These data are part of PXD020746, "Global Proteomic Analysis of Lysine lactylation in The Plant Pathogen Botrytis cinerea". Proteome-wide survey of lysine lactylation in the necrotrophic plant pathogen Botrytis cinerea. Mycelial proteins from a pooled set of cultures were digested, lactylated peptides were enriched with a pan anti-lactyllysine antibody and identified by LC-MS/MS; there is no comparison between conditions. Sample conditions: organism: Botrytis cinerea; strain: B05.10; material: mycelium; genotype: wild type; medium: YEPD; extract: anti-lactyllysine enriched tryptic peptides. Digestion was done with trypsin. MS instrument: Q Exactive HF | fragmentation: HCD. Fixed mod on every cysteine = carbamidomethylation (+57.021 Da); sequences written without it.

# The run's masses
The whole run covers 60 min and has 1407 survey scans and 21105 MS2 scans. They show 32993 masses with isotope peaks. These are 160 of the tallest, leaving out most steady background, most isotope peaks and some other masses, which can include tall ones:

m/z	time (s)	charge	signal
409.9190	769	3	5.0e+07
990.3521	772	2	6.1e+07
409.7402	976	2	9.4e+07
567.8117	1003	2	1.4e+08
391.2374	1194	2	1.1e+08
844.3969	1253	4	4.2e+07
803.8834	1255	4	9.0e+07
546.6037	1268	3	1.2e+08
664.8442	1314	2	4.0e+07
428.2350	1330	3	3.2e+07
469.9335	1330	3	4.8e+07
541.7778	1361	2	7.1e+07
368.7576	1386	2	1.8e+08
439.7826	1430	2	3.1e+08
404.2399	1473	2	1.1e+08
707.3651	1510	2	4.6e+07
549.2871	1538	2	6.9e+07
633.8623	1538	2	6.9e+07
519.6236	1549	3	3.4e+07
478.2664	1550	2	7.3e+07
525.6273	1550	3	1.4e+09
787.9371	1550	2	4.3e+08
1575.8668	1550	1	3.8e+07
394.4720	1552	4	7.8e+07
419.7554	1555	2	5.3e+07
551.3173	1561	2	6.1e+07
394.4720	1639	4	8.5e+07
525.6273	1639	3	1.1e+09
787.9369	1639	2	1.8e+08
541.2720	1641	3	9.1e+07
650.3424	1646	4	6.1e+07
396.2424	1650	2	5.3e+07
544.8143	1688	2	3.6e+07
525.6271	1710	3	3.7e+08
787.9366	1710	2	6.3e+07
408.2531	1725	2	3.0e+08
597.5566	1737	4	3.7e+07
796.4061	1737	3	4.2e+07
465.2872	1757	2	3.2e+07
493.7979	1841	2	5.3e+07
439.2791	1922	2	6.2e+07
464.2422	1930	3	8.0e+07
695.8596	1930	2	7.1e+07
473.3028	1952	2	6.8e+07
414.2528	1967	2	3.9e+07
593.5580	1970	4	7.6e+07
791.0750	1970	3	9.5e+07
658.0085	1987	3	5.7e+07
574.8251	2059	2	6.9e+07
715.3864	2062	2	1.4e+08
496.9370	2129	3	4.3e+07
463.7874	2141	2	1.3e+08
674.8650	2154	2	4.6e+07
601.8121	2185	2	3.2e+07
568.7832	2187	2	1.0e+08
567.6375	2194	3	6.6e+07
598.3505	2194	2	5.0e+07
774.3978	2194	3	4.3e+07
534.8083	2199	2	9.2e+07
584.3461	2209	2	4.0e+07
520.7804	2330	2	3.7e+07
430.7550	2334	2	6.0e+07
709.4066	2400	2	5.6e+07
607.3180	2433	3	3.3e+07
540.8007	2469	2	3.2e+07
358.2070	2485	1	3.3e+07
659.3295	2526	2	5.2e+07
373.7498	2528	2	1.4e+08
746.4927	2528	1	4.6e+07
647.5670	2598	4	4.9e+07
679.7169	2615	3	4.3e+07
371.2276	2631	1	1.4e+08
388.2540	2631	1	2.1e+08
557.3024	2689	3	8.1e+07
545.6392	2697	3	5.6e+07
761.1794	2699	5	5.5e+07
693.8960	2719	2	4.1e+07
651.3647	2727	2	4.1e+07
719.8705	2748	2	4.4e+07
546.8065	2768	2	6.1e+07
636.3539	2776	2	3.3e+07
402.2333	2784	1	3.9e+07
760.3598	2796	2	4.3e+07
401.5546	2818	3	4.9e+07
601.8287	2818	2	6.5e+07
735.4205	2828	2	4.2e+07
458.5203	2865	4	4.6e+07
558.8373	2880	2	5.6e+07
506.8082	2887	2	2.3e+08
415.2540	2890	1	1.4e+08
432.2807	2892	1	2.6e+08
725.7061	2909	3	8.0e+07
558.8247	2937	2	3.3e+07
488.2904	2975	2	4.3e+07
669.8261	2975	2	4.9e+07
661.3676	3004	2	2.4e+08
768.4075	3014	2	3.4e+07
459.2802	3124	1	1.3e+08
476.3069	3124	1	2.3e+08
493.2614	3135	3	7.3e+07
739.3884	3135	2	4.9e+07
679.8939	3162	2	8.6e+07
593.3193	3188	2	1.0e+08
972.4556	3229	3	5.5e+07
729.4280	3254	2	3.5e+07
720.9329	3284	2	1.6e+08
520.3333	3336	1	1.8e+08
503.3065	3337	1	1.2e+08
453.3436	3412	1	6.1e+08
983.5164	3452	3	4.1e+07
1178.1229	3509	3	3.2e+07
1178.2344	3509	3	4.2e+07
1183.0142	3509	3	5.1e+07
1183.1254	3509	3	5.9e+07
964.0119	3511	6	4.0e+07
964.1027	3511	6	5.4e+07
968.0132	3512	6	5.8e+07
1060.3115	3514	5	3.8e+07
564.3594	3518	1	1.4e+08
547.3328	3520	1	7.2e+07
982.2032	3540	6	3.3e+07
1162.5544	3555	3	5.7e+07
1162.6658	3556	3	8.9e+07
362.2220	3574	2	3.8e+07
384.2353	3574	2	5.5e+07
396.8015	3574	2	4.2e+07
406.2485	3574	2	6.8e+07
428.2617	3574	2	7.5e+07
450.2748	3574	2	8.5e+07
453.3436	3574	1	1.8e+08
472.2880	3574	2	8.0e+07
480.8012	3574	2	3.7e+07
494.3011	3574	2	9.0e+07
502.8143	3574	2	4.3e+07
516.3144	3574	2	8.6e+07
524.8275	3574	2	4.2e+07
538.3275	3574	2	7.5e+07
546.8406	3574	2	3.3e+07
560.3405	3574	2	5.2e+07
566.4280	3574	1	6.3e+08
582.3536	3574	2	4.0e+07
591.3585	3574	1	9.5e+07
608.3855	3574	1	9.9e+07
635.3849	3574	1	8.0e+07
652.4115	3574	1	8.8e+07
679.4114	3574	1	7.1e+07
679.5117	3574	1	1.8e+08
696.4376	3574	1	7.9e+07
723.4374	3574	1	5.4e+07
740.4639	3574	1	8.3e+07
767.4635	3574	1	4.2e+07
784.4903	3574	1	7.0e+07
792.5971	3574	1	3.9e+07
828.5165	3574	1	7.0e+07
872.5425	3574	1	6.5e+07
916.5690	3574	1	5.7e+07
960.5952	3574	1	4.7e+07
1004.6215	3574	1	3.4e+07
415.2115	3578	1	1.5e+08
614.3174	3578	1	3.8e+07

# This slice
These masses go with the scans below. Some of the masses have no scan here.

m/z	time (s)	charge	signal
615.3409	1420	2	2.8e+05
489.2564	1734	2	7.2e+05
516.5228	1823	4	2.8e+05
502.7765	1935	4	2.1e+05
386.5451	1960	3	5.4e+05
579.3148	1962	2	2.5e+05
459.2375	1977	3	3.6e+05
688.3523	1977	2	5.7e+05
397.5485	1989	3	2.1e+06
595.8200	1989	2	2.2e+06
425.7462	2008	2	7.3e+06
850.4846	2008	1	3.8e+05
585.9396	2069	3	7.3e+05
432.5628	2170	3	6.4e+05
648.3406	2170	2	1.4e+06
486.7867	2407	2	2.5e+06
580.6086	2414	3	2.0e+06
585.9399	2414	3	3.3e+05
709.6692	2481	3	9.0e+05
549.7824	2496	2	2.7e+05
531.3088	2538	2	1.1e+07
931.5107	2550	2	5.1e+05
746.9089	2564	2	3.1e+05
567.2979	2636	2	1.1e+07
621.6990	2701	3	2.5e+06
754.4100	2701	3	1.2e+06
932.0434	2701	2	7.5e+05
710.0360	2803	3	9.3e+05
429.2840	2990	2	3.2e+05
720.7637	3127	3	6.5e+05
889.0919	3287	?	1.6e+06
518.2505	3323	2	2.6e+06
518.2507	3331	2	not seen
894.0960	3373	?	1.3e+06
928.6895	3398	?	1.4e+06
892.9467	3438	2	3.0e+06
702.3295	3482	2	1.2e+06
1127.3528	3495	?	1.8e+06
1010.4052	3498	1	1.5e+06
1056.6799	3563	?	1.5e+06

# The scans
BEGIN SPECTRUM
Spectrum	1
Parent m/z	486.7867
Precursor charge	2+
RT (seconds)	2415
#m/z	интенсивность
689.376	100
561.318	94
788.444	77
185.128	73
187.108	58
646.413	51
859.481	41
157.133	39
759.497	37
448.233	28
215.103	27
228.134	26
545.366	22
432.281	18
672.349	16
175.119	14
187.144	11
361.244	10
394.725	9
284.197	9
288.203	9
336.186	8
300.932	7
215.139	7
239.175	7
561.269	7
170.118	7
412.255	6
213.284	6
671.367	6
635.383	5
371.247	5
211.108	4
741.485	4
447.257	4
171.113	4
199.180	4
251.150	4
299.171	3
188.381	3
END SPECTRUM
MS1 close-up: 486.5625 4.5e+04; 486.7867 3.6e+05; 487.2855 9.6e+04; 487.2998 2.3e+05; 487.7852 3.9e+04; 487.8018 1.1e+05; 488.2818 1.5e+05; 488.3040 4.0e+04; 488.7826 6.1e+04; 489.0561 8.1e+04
Fragment ions: 175.119: y1, 288.203: y2, 448.233: y3, 561.318: y4, 689.376: y5, 788.444: y6, 394.725: y6++, 859.481: y7, 185.128: b2, 284.197: b3, 412.255: b4, 672.349: y5-NH3, 157.133: a2, 171.113: int AV, 228.134: int VQ, 299.171: int AVQ
Candidate: LAVQLCIR
Reliability: 0.99

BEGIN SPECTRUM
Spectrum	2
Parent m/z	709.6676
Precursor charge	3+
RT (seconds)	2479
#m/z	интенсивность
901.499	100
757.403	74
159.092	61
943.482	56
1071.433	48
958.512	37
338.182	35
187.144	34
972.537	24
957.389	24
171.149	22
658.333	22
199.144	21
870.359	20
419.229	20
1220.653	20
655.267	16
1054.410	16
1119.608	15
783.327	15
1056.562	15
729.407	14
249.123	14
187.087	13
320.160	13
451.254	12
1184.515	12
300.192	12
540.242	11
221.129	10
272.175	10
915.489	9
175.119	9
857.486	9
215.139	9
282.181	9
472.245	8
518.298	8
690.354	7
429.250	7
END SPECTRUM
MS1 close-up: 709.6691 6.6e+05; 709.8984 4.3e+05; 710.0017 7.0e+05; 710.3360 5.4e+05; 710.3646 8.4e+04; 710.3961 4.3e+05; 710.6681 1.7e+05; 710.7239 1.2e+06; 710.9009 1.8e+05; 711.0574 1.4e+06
Fragment ions: 175.119: y1, 338.182: y2, 540.242: y4, 655.267: y5, 783.327: y6, 870.359: y7, 957.389: y8, 1071.433: y9, 1184.515: y10, 658.333: b6, 757.403: b7, 943.482: b8, 472.245: b8++, 1056.562: b9, 1054.410: y9-NH3, 729.407: a7, 915.489: a8, 159.092: Imm-W
Candidate: RIEAGMVWINSSQDSDYR
Reliability: 0.99

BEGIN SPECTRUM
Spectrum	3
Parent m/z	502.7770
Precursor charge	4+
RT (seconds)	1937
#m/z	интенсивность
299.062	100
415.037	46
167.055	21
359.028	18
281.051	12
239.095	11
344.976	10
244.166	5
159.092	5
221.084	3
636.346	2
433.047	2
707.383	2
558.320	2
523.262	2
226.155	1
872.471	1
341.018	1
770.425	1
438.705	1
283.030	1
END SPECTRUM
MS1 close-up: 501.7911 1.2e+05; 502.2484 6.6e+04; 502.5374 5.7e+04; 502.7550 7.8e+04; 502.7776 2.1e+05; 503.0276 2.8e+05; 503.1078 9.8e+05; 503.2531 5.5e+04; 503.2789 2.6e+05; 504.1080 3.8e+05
Fragment ions: 244.166: y2, 558.320: y11++, 523.262: b6, 636.346: b7, 707.383: b8, 226.155: y2-H2O, 770.425: y15-NH3++, 159.092: Imm-W
Candidate: SGAHVALAWGIAHGHSVIPK
Reliability: 0.90

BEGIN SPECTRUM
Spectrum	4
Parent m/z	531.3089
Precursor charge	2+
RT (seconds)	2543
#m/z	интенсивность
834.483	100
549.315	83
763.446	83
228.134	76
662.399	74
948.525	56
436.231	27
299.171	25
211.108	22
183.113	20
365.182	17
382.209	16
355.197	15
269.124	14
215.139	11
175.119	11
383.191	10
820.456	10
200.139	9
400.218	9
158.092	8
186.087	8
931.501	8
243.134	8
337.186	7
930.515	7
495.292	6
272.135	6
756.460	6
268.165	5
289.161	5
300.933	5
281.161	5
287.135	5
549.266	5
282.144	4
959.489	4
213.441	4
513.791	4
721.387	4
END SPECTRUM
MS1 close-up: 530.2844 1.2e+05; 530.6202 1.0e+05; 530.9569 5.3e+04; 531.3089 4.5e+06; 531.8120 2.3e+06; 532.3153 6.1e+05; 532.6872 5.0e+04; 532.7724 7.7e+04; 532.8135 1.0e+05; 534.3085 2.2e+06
Fragment ions: 175.119: y1, 289.161: y2, 436.231: y3, 549.315: y4, 662.399: y5, 763.446: y6, 834.483: y7, 948.525: y8, 228.134: b2, 299.171: b3, 400.218: b4, 158.092: y1-NH3, 272.135: y2-NH3, 930.515: y8-H2O, 931.501: y8-NH3, 211.108: b2-NH3, 281.161: b3-H2O, 282.144: b3-NH3, 382.209: b4-H2O, 383.191: b4-NH3, 495.292: b5-H2O, 200.139: a2, 186.087: int NA, 215.139: int TI, 269.124: int NAT-H2O, 287.135: int NAT
Candidate: INATIIFNR
Reliability: 0.99

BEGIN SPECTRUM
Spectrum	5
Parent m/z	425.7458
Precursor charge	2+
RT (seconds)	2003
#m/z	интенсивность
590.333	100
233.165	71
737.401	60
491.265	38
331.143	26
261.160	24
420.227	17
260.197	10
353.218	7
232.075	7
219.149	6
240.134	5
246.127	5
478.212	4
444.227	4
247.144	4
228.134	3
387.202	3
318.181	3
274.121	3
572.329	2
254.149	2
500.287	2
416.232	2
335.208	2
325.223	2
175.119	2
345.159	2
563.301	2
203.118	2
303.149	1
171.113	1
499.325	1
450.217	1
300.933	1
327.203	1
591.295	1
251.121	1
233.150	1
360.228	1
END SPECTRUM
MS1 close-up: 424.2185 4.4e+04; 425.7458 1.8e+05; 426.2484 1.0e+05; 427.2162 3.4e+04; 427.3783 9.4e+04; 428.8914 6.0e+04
Fragment ions: 260.197: y2, 420.227: y3, 491.265: y4, 590.333: y5, 737.401: y6, 261.160: b2, 360.228: b3, 591.295: b5, 233.165: a2, 563.301: a5, 171.113: int VA, 219.149: int FV-CO, 232.075: int AC, 246.127: int CI-CO, 247.144: int FV, 274.121: int CI, 318.181: int FVA, 331.143: int VAC, 345.159: int ACI, 444.227: int VACI, 478.212: int FVAC
Candidate: IFVACIK
Reliability: 0.95

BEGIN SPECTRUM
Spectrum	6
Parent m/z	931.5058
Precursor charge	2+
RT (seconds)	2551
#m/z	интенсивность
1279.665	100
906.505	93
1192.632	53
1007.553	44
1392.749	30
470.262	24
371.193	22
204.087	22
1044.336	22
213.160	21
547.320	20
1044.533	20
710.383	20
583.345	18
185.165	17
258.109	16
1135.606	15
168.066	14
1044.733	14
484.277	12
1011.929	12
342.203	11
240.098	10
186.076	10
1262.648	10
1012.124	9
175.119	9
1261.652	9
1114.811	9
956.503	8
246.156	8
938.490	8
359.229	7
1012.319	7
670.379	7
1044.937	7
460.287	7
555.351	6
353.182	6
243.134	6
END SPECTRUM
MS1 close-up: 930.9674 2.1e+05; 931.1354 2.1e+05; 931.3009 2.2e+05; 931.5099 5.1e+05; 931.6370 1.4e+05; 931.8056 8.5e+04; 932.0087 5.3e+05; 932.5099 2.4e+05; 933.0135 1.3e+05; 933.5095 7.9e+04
Fragment ions: 175.119: y1, 246.156: y2, 460.287: y3, 547.320: y4, 710.383: y5, 906.505: y7, 1007.553: y8, 1135.606: y9, 1192.632: y10, 1279.665: y11, 1392.749: y12, 213.160: b2, 342.203: b3, 470.262: b4, 583.345: b5, 670.379: b6, 956.503: b9, 1261.652: y11-H2O, 1262.648: y11-NH3, 938.490: b9-H2O, 185.165: a2, 555.351: a5, 240.098: int EQ-H2O, 243.134: int LE, 258.109: int EQ, 353.182: int LEQ-H2O, 371.193: int LEQ, 484.277: int LEQL
Candidate: VLEQLSGQTPVYSK[hydroxyisobutyryl]AR
Reliability: 0.90

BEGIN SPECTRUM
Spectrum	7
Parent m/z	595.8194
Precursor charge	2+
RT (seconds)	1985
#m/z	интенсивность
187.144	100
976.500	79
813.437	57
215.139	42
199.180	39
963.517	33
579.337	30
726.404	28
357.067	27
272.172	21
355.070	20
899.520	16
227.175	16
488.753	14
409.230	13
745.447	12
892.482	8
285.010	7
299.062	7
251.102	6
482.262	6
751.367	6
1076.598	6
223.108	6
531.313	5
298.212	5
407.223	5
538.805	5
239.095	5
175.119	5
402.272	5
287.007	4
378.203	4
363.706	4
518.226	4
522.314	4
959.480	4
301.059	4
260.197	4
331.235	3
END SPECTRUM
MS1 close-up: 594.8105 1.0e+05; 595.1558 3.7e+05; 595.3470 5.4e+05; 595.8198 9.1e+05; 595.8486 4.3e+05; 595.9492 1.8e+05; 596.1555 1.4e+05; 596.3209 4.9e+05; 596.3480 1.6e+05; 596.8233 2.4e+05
Fragment ions: 175.119: y1, 272.172: y2, 409.230: y3, 522.314: y4, 579.337: y5, 726.404: y6, 363.706: y6++, 813.437: y7, 407.223: y7++, 976.500: y8, 488.753: y8++, 215.139: b2, 378.203: b3, 959.480: y8-NH3, 187.144: a2, 223.108: int YS-CO, 251.102: int YS
Candidate: TLYSFGLHPR
Reliability: 0.99

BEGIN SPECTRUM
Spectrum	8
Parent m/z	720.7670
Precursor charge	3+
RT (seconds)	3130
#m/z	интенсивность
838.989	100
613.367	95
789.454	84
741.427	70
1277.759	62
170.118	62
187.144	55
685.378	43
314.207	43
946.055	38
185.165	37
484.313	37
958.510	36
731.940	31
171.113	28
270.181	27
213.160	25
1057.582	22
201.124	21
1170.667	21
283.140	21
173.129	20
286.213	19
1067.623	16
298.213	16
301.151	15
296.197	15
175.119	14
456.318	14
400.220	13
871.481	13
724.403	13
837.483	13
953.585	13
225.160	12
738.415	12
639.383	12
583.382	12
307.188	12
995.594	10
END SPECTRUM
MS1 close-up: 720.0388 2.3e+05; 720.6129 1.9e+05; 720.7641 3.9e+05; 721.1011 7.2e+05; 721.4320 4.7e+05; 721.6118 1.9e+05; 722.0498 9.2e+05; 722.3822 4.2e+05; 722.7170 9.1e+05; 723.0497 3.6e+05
Fragment ions: 175.119: y1, 613.367: y5, 307.188: y5++, 741.427: y6, 953.585: y8, 1067.623: y9, 1277.759: y11, 639.383: y11++, 731.940: y13++, 789.454: y14++, 838.989: y15++, 946.055: y16++, 995.594: y17++, 171.113: b2, 270.181: b3, 484.313: b4, 583.382: b5, 724.403: y6-NH3, 456.318: a4, 185.165: int LV-CO, 213.160: int LV, 286.213: int VK[hydroxyisobutyryl]-CO, 301.151: int N[Deamidated]GK, 314.207: int VK[hydroxyisobutyryl], 400.220: int VN[Deamidated]GK
Candidate: GLVK[hydroxyisobutyryl]VN[Deamidated]GKPLNLVQPEVLR
Reliability: 0.90

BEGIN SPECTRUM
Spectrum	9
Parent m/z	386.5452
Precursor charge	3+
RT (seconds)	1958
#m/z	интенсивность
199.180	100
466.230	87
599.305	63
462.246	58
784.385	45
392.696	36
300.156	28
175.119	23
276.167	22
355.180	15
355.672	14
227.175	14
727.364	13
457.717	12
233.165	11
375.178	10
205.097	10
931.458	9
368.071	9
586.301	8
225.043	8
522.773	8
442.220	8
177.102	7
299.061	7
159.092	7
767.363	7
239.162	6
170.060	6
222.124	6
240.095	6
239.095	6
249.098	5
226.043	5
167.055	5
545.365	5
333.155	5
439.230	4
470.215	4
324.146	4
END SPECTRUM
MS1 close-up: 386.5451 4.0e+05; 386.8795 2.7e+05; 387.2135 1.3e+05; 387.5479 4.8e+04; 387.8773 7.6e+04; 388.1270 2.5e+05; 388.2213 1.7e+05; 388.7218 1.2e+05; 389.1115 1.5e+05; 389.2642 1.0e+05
Fragment ions: 175.119: y1, 276.167: y2, 462.246: y3, 599.305: y4, 300.156: y4++, 727.364: y5, 784.385: y6, 392.696: y6++, 931.458: y7, 466.230: y7++, 522.773: y8++, 227.175: b2, 355.180: y5-H2O++, 355.672: y5-NH3++, 767.363: y6-NH3, 457.717: y7-NH3++, 199.180: a2, 177.102: int FG-CO, 205.097: int FG, 324.146: int HW, 333.155: int FGQ, 470.215: int FGQH, 159.092: Imm-W
Candidate: LIFGQHWTR
Reliability: 0.99

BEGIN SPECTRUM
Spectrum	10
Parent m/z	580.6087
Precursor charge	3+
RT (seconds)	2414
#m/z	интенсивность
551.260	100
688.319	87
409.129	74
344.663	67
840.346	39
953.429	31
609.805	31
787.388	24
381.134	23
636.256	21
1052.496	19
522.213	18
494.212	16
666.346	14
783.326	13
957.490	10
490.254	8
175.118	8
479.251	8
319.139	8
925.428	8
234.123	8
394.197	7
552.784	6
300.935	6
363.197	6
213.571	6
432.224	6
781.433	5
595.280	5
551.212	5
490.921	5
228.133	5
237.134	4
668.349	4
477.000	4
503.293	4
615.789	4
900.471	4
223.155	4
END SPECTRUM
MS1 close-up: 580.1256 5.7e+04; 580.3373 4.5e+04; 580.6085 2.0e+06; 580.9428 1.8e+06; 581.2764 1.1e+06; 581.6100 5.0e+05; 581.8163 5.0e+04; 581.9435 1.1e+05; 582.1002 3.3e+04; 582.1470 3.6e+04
Fragment ions: 175.118: y1, 363.197: y3, 551.260: y5, 688.319: y6, 344.663: y6++, 787.388: y7, 394.197: y7++, 900.471: y8, 957.490: y9, 479.251: y9++, 552.784: y10++, 609.805: y11++, 666.346: y12++, 490.254: y13+++, 409.129: b3, 522.213: b4, 636.256: b5, 783.326: b6, 840.346: b7, 953.429: b8, 1052.496: b9, 595.280: b10++, 381.134: a3, 925.428: a8, 228.133: int IN, 237.134: int VH, 319.139: int NFG, 432.224: int INFG
Candidate: CQ[Ammonia-loss]HINFGLVHGMSTR
Reliability: 0.75

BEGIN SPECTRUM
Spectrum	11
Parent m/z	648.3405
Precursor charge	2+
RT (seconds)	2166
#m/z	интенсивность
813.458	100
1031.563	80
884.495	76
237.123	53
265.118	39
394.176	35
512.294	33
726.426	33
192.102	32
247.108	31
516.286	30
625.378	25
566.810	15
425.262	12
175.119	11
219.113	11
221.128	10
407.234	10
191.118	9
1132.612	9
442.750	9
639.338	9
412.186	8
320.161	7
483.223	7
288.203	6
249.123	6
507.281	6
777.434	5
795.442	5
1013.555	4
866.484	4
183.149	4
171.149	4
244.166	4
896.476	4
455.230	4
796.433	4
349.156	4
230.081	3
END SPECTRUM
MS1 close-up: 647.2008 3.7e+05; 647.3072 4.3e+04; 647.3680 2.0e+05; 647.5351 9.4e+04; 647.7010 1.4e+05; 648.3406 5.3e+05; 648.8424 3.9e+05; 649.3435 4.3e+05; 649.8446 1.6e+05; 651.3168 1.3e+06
Fragment ions: 175.119: y1, 288.203: y2, 425.262: y3, 512.294: y4, 625.378: y5, 726.426: y6, 813.458: y7, 407.234: y7++, 884.495: y8, 442.750: y8++, 1031.563: y9, 516.286: y9++, 1132.612: y10, 566.810: y10++, 265.118: b2, 412.186: b3, 483.223: b4, 795.442: y7-H2O, 796.433: y7-NH3, 866.484: y8-H2O, 1013.555: y9-H2O, 507.281: y9-H2O++, 247.108: b2-H2O, 394.176: b3-H2O, 237.123: a2, 455.230: a4, 639.338: prec-H2O++, 191.118: int FA-CO, 219.113: int FA, 221.128: int TF-CO, 249.123: int TF, 320.161: int TFA
Candidate: YTFASTLSHLR
Reliability: 0.99

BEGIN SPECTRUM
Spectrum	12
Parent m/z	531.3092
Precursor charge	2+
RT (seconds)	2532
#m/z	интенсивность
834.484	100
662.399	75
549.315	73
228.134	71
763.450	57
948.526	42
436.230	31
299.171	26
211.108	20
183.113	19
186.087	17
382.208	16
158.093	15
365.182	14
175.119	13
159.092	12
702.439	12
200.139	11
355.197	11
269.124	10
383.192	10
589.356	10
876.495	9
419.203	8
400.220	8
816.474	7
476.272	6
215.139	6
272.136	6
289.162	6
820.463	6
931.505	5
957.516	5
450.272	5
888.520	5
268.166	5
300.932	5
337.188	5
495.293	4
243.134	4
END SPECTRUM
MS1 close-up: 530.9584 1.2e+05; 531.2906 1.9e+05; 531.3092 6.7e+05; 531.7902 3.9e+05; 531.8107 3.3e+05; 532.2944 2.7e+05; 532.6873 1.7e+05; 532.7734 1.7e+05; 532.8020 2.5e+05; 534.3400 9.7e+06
The same precursor as scan 4 and at about the same time. Recurring here: that scan's y1, y2, y3, y4, y5, y6, y7 and y8.
Fragment ions: 175.119: y1, 289.162: y2, 436.230: y3, 549.315: y4, 662.399: y5, 763.450: y6, 834.484: y7, 948.526: y8, 228.134: b2, 299.171: b3, 400.220: b4, 158.093: y1-NH3, 272.136: y2-NH3, 419.203: y3-NH3, 816.474: y7-H2O, 931.505: y8-NH3, 211.108: b2-NH3, 382.208: b4-H2O, 383.192: b4-NH3, 495.293: b5-H2O, 200.139: a2, 186.087: int NA, 215.139: int TI
Candidate: INATIIFNR
Reliability: 0.99

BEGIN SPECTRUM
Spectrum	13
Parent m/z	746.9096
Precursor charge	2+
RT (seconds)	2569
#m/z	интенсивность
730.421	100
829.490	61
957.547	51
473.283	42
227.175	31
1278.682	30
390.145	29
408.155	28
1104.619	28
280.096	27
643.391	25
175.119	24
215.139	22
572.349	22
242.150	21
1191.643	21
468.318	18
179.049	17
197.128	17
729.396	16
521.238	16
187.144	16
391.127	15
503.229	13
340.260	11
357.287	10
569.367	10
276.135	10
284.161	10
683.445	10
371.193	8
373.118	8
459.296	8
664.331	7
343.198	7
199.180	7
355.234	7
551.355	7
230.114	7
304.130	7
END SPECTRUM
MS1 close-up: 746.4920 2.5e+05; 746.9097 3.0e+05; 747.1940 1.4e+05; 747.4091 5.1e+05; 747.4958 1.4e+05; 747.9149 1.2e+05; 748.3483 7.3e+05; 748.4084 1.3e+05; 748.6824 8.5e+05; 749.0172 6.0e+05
Fragment ions: 175.119: y1, 473.283: y4, 572.349: y5, 643.391: y6, 730.421: y7, 829.490: y8, 957.547: y9, 1104.619: y10, 1191.643: y11, 1278.682: y12, 215.139: b2, 664.331: b6, 197.128: b2-H2O, 284.161: b3-H2O, 371.193: b4-H2O, 187.144: a2, 242.150: int QL, 276.135: int FQ
Candidate: ITSSFQVSAVGQLR
Reliability: 0.99

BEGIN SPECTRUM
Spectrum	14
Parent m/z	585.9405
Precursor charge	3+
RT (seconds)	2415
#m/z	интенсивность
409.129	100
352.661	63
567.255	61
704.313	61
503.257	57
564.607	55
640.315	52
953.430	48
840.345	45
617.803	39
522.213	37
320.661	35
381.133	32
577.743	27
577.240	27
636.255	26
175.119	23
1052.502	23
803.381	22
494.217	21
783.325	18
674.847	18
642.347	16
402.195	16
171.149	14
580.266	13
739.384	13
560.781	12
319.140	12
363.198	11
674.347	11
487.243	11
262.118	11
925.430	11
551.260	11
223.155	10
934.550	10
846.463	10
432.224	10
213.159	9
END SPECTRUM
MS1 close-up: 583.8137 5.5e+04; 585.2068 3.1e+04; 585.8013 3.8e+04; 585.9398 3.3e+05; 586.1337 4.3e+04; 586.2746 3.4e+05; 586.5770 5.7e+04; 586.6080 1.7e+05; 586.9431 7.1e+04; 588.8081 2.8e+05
Fragment ions: 175.119: y1, 363.198: y3, 567.255: y5, 704.313: y6, 352.661: y6++, 803.381: y7, 402.195: y7++, 487.243: y9++, 560.781: y10++, 617.803: y11++, 674.347: y12++, 409.129: b3, 522.213: b4, 636.255: b5, 783.325: b6, 840.345: b7, 953.430: b8, 1052.502: b9, 503.257: y5-CH4SO, 640.315: y6-CH4SO, 320.661: y6-CH4SO++, 739.384: y7-CH4SO, 642.347: y12-CH4SO++, 381.133: a3, 494.217: a4, 925.430: a8, 564.607: prec-CH4SO+++, 580.266: prec-NH3+++, 213.159: int LV, 262.118: int NF, 319.140: int NFG, 432.224: int INFG, 674.847: y12++ isotope
Candidate: CQ[Ammonia-loss]HINFGLVHGM[Oxidation]STR
Reliability: 0.75

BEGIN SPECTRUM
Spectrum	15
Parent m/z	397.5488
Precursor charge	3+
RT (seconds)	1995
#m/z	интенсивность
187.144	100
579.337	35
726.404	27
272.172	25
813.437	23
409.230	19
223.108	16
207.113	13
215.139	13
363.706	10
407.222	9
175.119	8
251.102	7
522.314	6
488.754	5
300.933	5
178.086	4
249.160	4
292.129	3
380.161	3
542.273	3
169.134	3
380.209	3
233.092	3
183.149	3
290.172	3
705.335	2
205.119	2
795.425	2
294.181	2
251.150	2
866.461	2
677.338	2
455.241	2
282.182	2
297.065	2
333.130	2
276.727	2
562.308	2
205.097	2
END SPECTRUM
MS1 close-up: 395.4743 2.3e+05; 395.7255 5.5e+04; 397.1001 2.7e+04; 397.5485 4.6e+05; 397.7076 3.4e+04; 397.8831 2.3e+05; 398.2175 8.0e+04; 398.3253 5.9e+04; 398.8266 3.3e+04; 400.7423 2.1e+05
The same neutral mass as scan 7, at another charge and at about the same time. Shared peaks include that scan's y3, y4, y5, y6, y6++, y7, y7++ and y8++.
Fragment ions: 175.119: y1, 272.172: y2, 409.230: y3, 205.119: y3++, 522.314: y4, 579.337: y5, 290.172: y5++, 726.404: y6, 363.706: y6++, 813.437: y7, 407.222: y7++, 488.754: y8++, 215.139: b2, 562.308: y5-NH3, 795.425: y7-H2O, 187.144: a2, 205.097: int FG, 223.108: int YS-CO, 233.092: int YS-H2O, 251.102: int YS, 251.150: int LH, 292.129: int SFG, 455.241: int FGLH
Candidate: TLYSFGLHPR
Reliability: 0.99

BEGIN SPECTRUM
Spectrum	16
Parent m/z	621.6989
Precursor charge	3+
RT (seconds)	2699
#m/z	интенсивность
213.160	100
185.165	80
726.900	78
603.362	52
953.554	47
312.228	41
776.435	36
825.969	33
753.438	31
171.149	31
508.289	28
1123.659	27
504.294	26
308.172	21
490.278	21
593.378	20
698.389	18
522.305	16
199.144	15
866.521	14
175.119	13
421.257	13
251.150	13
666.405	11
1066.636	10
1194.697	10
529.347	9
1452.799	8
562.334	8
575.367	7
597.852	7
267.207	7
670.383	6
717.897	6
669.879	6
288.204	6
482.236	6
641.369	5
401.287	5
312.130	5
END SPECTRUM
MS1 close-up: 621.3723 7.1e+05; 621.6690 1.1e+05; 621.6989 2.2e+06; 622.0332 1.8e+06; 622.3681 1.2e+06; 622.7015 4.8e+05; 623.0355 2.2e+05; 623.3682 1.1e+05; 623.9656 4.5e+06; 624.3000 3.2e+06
Fragment ions: 175.119: y1, 288.204: y2, 401.287: y3, 529.347: y4, 666.405: y5, 753.438: y6, 866.521: y7, 953.554: y8, 1066.636: y9, 1123.659: y10, 562.334: y10++, 1194.697: y11, 597.852: y11++, 641.369: y12++, 669.879: y13++, 698.389: y14++, 1452.799: y15, 726.900: y15++, 776.435: y16++, 825.969: y17++, 213.160: b2, 312.228: b3, 717.897: y15-H2O++, 185.165: a2, 171.149: int VV-CO, 199.144: int VV, 670.383: y13++ isotope
Candidate: IVVVGGGSAGLSISHQLLR
Reliability: 0.99

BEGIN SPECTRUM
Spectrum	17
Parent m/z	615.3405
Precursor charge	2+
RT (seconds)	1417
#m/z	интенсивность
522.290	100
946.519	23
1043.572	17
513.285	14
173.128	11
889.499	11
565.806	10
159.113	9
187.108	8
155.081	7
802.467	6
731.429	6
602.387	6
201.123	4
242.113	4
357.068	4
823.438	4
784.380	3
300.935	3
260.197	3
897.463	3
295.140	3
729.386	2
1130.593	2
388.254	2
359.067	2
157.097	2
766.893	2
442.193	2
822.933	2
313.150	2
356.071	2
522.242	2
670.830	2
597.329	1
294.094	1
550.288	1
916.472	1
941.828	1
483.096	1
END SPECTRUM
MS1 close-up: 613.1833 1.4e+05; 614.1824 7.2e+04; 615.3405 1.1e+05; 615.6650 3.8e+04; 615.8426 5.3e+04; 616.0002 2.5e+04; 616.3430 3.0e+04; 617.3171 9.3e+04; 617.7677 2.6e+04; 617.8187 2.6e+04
Fragment ions: 260.197: y2, 388.254: y3, 602.387: y4, 731.429: y5, 802.467: y6, 889.499: y7, 946.519: y8, 1043.572: y9, 522.290: y9++, 565.806: y10++, 187.108: b2, 513.285: y9-H2O++, 159.113: a2, 155.081: int PG, 242.113: int SPG, 313.150: int PGSA, 442.193: int PGSAE
Candidate: VSPGSAEK[hydroxyisobutyryl]QLK
Reliability: 0.90

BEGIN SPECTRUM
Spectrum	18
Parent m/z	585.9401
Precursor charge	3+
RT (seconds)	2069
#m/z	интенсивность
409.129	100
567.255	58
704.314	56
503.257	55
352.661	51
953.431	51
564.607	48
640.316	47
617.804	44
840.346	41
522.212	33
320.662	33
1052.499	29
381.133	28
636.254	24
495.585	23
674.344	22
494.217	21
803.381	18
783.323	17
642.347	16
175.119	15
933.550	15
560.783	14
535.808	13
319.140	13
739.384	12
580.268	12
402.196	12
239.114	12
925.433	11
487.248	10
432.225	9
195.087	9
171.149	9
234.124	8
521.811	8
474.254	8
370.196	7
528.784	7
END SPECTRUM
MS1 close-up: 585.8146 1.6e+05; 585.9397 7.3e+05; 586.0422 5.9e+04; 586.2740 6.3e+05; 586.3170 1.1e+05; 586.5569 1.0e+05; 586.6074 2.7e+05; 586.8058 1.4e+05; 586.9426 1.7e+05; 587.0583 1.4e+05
Fragment ions: 175.119: y1, 567.255: y5, 704.314: y6, 352.661: y6++, 803.381: y7, 402.196: y7++, 487.248: y9++, 560.783: y10++, 617.804: y11++, 674.344: y12++, 495.585: y13+++, 409.129: b3, 522.212: b4, 636.254: b5, 783.323: b6, 840.346: b7, 953.431: b8, 1052.499: b9, 503.257: y5-CH4SO, 640.316: y6-CH4SO, 320.662: y6-CH4SO++, 739.384: y7-CH4SO, 370.196: y7-CH4SO++, 528.784: y10-CH4SO++, 642.347: y12-CH4SO++, 381.133: a3, 494.217: a4, 925.433: a8, 564.607: prec-CH4SO+++, 580.268: prec-NH3+++, 195.087: int HG, 319.140: int NFG, 432.225: int INFG
Candidate: CQ[Ammonia-loss]HINFGLVHGM[Oxidation]STR
Reliability: 0.75

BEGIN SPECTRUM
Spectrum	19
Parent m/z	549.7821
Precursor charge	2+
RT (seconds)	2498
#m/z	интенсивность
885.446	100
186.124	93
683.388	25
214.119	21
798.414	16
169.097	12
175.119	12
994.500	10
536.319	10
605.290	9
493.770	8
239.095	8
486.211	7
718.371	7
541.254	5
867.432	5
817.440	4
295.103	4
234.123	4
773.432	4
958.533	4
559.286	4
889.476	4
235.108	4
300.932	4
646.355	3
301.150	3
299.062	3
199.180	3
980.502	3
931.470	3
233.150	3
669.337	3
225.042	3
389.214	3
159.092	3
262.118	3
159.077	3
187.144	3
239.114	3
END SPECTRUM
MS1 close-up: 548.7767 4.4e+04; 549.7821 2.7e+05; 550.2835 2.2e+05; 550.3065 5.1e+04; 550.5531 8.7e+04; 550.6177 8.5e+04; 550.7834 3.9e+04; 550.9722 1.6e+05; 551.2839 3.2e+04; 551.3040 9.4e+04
Fragment ions: 175.119: y1, 536.319: y3, 683.388: y4, 798.414: y5, 885.446: y6, 214.119: b2, 301.150: b3, 867.432: y6-H2O, 186.124: a2
Candidate: NVSDFFK[hydroxyisobutyryl]R
Reliability: 0.90

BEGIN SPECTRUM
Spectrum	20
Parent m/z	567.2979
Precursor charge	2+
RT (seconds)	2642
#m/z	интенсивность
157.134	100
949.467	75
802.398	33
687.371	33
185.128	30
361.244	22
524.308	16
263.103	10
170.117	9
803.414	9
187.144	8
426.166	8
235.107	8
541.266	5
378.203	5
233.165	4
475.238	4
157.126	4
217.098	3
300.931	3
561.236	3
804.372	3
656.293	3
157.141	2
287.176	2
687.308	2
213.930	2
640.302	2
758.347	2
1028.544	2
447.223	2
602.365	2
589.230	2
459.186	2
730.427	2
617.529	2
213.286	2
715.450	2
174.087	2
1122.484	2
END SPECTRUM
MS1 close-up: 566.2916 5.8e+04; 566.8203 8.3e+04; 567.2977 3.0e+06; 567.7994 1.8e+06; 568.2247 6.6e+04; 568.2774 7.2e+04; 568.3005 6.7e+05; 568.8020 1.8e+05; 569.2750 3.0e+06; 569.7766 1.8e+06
Fragment ions: 361.244: y2, 524.308: y3, 687.371: y4, 802.398: y5, 949.467: y6, 475.238: y6++, 185.128: b2, 447.223: b4, 157.134: a2, 235.107: int FD-CO, 263.103: int FD, 378.203: int YK[hydroxyisobutyryl], 426.166: int FDY, 541.266: int YYK[hydroxyisobutyryl], 589.230: int FDYY, 656.293: int DYYK[hydroxyisobutyryl]
Candidate: AIFDYYK[hydroxyisobutyryl]K
Reliability: 0.80
Lower-ranked matches: AIFDYYKK[hydroxyisobutyryl] (0.05)
The fragments leave the site open.

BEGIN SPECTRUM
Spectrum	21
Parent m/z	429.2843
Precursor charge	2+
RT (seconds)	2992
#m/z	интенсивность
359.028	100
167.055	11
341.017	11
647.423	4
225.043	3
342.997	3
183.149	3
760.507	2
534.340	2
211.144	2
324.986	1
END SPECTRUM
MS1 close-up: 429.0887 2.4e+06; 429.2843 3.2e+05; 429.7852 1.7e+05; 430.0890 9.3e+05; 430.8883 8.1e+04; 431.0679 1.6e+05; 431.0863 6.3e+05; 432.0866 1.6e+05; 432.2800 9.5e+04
Fragment ions: 534.340: y4, 647.423: y5, 760.507: y6, 211.144: b2, 183.149: a2
Candidate: PLIVFIR
Reliability: 0.80
Lower-ranked matches: PLIVFLR (0.05)
I/L variants: identical fragment masses.

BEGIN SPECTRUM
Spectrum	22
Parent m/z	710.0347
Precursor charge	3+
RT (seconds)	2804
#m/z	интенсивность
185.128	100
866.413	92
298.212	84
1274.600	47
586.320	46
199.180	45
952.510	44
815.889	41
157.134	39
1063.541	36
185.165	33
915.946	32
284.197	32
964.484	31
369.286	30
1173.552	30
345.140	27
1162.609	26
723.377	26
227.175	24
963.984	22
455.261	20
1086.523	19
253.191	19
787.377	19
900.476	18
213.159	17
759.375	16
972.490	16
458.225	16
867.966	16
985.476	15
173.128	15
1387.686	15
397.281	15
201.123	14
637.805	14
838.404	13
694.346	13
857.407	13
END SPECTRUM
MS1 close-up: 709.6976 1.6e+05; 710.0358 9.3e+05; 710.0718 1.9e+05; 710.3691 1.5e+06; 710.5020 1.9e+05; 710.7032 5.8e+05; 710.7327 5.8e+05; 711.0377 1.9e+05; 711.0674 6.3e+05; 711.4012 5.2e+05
Fragment ions: 586.320: y5, 723.377: y6, 838.404: y7, 985.476: y8, 1086.523: y9, 1173.552: y10, 1274.600: y11, 637.805: y11++, 1387.686: y12, 694.346: y12++, 787.377: y14++, 815.889: y15++, 866.413: y16++, 915.946: y17++, 972.490: y18++, 185.128: b2, 298.212: b3, 397.281: b4, 857.407: y16-H2O++, 963.984: y18-NH3++, 157.134: a2, 369.286: a4, 173.128: int VT-CO, 185.165: int LV-CO, 201.123: int VT, 213.159: int LV, 284.197: int ALV, 345.140: int TGGE, 964.484: y18-NH3++ isotope
Candidate: LALVTGGEITSTFDHPDQVK
Reliability: 0.99

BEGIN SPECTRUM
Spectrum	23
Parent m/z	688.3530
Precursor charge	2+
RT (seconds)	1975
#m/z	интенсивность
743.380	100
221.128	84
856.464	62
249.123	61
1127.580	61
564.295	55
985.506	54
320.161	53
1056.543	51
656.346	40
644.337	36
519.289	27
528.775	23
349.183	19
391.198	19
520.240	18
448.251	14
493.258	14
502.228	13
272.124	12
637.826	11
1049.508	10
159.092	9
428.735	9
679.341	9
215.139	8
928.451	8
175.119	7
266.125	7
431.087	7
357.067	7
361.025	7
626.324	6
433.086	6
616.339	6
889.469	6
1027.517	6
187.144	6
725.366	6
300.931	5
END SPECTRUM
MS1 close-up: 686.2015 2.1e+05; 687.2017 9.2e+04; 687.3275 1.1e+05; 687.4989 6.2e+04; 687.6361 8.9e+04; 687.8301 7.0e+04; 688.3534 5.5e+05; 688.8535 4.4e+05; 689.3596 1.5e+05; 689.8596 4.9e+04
Fragment ions: 175.119: y1, 349.183: y3, 448.251: y4, 519.289: y5, 656.346: y6, 743.380: y7, 856.464: y8, 428.735: y8++, 985.506: y9, 493.258: y9++, 1056.543: y10, 528.775: y10++, 1127.580: y11, 564.295: y11++, 637.826: y12++, 249.123: b2, 320.161: b3, 391.198: b4, 520.240: b5, 928.451: b9, 1027.517: b10, 725.366: y7-H2O, 502.228: b5-H2O, 221.128: a2, 679.341: prec-H2O++, 272.124: int AAE
Candidate: TFAAEISHAVSSR
Reliability: 0.99

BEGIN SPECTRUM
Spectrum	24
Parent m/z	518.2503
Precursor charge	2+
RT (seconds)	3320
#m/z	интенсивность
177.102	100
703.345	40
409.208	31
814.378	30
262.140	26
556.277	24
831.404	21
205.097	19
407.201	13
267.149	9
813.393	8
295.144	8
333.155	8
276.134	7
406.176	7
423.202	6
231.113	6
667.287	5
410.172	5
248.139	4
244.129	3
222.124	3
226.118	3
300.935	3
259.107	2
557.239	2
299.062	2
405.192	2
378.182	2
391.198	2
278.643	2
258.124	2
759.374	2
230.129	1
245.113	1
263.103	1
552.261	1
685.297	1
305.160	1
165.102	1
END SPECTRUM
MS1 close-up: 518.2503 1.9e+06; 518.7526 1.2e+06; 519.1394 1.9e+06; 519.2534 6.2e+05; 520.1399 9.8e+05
Fragment ions: 262.140: y2, 409.208: y3, 556.277: y4, 278.643: y4++, 703.345: y5, 831.404: y6, 205.097: b2, 333.155: b3, 244.129: y2-H2O, 245.113: y2-NH3, 391.198: y3-H2O, 813.393: y6-H2O, 814.378: y6-NH3, 407.201: y6-H2O++, 177.102: a2, 305.160: a3, 248.139: int FQ-CO, 263.103: int FD, 267.149: int FF-CO, 276.134: int FQ, 295.144: int FF, 410.172: int FFD, 423.202: int FQF, 557.239: int FFFD
Candidate: GFQFFFDK
Reliability: 0.99

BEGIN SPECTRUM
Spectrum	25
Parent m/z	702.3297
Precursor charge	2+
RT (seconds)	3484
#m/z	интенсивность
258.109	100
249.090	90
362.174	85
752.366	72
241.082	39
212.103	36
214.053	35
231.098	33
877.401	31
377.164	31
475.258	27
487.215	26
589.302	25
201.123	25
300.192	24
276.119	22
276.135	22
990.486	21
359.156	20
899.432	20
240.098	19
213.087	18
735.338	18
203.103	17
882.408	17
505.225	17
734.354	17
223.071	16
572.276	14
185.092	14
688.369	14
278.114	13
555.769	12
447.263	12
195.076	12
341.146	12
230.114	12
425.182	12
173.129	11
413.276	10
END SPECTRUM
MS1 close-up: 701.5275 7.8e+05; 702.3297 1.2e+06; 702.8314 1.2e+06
Fragment ions: 276.119: y2, 377.164: y3, 505.225: y4, 249.090: b2, 362.174: b3, 475.258: b4, 589.302: b5, 752.366: b6, 899.432: b7, 258.109: y2-H2O, 359.156: y3-H2O, 487.215: y4-H2O, 185.092: b2-CH4SO, 572.276: b5-NH3, 688.369: b6-CH4SO, 734.354: b6-H2O, 735.338: b6-NH3, 882.408: b7-NH3, 447.263: a4, 203.103: int TE-CO, 212.103: int QT-H2O, 213.087: int TE-H2O, 230.114: int QT, 231.098: int TE, 276.135: int FQ, 278.114: int NY, 425.182: int NYF
Candidate: TM[Oxidation]LLNYFQTEQ
Reliability: 0.99

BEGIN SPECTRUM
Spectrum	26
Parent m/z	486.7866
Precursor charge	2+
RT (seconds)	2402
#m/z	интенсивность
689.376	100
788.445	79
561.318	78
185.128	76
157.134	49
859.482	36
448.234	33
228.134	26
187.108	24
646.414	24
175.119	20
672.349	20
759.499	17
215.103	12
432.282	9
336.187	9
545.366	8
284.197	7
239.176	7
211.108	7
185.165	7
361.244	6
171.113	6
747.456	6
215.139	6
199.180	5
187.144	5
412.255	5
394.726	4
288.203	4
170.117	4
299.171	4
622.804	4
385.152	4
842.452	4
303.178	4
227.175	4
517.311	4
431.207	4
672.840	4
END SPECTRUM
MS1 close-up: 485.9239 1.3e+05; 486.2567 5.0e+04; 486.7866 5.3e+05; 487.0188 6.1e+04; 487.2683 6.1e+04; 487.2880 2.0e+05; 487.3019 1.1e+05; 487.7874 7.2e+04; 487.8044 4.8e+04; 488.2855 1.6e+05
Same precursor as scan 1 and at about the same time. Shared peaks include scan 1's y1, y2, y3, y4, y5, y6, y6++ and y7.
Fragment ions: 175.119: y1, 288.203: y2, 448.234: y3, 561.318: y4, 689.376: y5, 788.445: y6, 394.726: y6++, 859.482: y7, 185.128: b2, 284.197: b3, 412.255: b4, 431.207: y3-NH3, 672.349: y5-NH3, 842.452: y7-NH3, 157.134: a2, 171.113: int AV, 228.134: int VQ, 299.171: int AVQ
Candidate: LAVQLCIR
Reliability: 0.99

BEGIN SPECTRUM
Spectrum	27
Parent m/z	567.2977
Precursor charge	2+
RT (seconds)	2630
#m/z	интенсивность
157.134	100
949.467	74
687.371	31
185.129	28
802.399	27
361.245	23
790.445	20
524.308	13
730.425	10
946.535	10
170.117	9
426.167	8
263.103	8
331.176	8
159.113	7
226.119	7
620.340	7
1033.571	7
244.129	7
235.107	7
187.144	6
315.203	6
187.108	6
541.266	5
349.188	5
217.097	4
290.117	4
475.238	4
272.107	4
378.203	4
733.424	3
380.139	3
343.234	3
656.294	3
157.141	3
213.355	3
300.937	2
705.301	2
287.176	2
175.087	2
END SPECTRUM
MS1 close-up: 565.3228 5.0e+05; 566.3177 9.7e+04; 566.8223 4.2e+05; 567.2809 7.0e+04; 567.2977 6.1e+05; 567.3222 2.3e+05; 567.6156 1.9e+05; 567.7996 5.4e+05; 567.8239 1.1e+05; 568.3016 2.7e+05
Fragment ions: 361.245: y2, 524.308: y3, 687.371: y4, 802.399: y5, 949.467: y6, 475.238: y6++, 185.129: b2, 343.234: y2-H2O, 157.134: a2, 235.107: int FD-CO, 263.103: int FD, 378.203: int YK[hydroxyisobutyryl], 426.167: int FDY, 541.266: int YYK[hydroxyisobutyryl], 656.294: int DYYK[hydroxyisobutyryl]
Candidate: AIFDYYK[hydroxyisobutyryl]K
Reliability: 0.85
Lower-ranked matches: AIFDYYKK[hydroxyisobutyryl] (0.05)
The fragments leave the site open.

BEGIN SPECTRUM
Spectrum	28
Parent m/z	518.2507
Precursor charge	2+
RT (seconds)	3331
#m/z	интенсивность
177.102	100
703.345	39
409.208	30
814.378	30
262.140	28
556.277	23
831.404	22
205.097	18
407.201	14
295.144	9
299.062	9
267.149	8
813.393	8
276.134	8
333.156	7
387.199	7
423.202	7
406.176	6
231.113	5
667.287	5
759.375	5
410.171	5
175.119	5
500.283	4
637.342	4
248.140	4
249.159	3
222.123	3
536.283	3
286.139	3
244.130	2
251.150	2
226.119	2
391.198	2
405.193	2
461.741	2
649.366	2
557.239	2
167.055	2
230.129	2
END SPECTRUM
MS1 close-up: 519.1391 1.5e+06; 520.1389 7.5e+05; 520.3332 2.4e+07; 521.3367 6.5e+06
The same precursor as scan 24 and at about the same time. The peaks in common include that scan's b2, b3, y2, y3, y4, y5 and y6.
Fragment ions: 262.140: y2, 409.208: y3, 556.277: y4, 703.345: y5, 831.404: y6, 205.097: b2, 333.156: b3, 244.130: y2-H2O, 391.198: y3-H2O, 813.393: y6-H2O, 814.378: y6-NH3, 407.201: y6-H2O++, 177.102: a2, 248.140: int FQ-CO, 267.149: int FF-CO, 276.134: int FQ, 295.144: int FF, 410.171: int FFD, 423.202: int FQF, 557.239: int FFFD
Candidate: GFQFFFDK
Reliability: 0.99

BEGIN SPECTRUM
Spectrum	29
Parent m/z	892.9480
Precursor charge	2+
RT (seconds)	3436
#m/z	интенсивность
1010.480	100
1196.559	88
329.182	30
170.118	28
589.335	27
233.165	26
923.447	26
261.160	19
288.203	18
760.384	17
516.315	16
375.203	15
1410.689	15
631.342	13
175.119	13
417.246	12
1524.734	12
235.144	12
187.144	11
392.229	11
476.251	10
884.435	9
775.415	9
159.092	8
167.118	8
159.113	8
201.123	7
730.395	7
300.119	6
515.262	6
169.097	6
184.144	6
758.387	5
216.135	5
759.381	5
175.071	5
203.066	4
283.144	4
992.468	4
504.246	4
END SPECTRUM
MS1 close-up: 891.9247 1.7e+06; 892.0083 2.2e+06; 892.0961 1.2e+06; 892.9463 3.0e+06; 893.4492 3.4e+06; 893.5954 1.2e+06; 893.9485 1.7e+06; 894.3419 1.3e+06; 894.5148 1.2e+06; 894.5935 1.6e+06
Fragment ions: 175.119: y1, 288.203: y2, 417.246: y3, 516.315: y4, 631.342: y5, 760.384: y6, 923.447: y7, 1010.480: y8, 1196.559: y9, 1410.689: y10, 1524.734: y11, 261.160: b2, 375.203: b3, 589.335: b4, 775.415: b5, 992.468: y8-H2O, 758.387: b5-NH3, 233.165: a2, 884.435: prec-NH3++, 329.182: int NK[hydroxyisobutyryl], 476.251: int FNK[hydroxyisobutyryl], 515.262: int NK[hydroxyisobutyryl]W, 159.092: Imm-W
Candidate: LFNK[hydroxyisobutyryl]WSYEDVEIR
Reliability: 0.90

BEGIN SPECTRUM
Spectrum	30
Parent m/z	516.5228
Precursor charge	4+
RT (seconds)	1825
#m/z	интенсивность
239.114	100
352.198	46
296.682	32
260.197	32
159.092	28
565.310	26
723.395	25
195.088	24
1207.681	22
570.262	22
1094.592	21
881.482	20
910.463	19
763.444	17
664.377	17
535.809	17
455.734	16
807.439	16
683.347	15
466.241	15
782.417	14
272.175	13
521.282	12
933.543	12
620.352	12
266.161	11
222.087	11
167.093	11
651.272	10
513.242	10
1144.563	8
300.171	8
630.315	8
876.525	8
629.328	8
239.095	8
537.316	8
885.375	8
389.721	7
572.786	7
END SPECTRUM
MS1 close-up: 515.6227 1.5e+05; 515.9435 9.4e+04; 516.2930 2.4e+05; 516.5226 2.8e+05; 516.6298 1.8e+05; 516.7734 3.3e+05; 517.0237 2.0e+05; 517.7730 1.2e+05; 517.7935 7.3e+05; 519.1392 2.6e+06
Fragment ions: 260.197: y2, 910.463: y8, 455.734: y8++, 1144.563: y10, 572.786: y10++, 629.328: y11++, 266.161: b2, 521.282: b5, 620.352: b6, 651.272: int PHATED, 159.092: Imm-W
Candidate: HKPSAVWLYAPHATEDLK
Reliability: 0.90

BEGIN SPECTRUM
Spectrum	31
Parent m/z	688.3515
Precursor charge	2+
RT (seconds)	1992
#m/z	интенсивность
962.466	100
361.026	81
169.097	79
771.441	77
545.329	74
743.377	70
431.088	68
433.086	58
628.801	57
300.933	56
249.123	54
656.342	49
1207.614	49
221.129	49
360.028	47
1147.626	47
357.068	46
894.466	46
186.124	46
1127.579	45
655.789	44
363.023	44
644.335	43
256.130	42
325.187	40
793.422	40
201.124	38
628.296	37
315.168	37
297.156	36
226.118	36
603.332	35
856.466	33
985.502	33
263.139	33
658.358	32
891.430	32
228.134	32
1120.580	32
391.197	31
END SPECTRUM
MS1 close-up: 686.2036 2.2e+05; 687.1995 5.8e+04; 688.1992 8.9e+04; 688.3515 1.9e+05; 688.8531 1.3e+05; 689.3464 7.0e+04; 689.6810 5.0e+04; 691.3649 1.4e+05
The same precursor as scan 23 and at about the same time. The peaks in common include scan 23's b2, b4, y6, y7, y8, y9 and y11.
Fragment ions: 656.342: y6, 743.377: y7, 856.466: y8, 985.502: y9, 1127.579: y11, 249.123: b2, 391.197: b4, 221.129: a2
Candidate: TFAAEISHAVSSR
Reliability: 0.90

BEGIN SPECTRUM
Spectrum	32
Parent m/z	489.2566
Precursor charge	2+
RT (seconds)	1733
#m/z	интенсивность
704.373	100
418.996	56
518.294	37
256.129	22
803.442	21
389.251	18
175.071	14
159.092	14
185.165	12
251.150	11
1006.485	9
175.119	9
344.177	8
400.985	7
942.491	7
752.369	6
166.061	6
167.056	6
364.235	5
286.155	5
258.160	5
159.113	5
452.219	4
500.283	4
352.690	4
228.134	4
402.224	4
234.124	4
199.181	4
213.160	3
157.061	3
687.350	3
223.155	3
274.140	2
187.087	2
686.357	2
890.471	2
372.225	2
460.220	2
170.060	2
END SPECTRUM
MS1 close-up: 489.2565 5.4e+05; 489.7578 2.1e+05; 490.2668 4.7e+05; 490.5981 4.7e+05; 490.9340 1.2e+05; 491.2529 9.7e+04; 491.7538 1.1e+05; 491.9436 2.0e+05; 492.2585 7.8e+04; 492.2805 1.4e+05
Fragment ions: 175.119: y1, 389.251: y2, 518.294: y3, 704.373: y4, 352.690: y4++, 803.442: y5, 402.224: y5++, 890.471: y6, 175.071: b2, 274.140: b3, 460.220: b4, 372.225: y2-NH3, 500.283: y3-H2O, 686.357: y4-H2O, 687.350: y4-NH3, 344.177: y4-NH3++, 157.061: b2-H2O, 256.129: b3-H2O, 258.160: int VW-CO, 286.155: int VW, 159.092: Imm-W
Candidate: SSVWEK[hydroxyisobutyryl]R
Reliability: 0.90

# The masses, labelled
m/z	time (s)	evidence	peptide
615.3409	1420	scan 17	VSPGSAEK[hydroxyisobutyryl]QLK
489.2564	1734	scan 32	SSVWEK[hydroxyisobutyryl]R
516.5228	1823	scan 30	HKPSAVWLYAPHATEDLK
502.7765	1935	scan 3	SGAHVALAWGIAHGHSVIPK
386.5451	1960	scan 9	LIFGQHWTR
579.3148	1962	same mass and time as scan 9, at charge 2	LIFGQHWTR
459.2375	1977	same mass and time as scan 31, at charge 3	TFAAEISHAVSSR
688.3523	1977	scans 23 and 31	TFAAEISHAVSSR
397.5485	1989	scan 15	TLYSFGLHPR
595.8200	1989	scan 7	TLYSFGLHPR
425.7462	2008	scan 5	IFVACIK
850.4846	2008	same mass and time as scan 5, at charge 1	IFVACIK
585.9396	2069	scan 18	CQ[Ammonia-loss]HINFGLVHGM[Oxidation]STR (uncertain)
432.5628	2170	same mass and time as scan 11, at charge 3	YTFASTLSHLR
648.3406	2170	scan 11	YTFASTLSHLR
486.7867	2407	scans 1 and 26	LAVQLCIR
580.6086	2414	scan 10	CQ[Ammonia-loss]HINFGLVHGMSTR (uncertain)
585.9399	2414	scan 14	CQ[Ammonia-loss]HINFGLVHGM[Oxidation]STR (uncertain)
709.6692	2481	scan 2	RIEAGMVWINSSQDSDYR
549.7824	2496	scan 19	NVSDFFK[hydroxyisobutyryl]R
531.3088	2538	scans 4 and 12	INATIIFNR
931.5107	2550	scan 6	VLEQLSGQTPVYSK[hydroxyisobutyryl]AR
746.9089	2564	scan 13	ITSSFQVSAVGQLR
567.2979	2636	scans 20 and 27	AIFDYYK[hydroxyisobutyryl]K (site uncertain)
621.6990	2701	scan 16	IVVVGGGSAGLSISHQLLR
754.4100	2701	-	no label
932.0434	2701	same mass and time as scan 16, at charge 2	IVVVGGGSAGLSISHQLLR
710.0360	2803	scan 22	LALVTGGEITSTFDHPDQVK
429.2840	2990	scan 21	PLIVFIR (I or L uncertain)
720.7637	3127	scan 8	GLVK[hydroxyisobutyryl]VN[Deamidated]GKPLNLVQPEVLR
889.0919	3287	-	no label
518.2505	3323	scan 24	GFQFFFDK
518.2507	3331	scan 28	GFQFFFDK
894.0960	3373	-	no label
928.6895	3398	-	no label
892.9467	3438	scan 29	LFNK[hydroxyisobutyryl]WSYEDVEIR
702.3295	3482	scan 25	TM[Oxidation]LLNYFQTEQ
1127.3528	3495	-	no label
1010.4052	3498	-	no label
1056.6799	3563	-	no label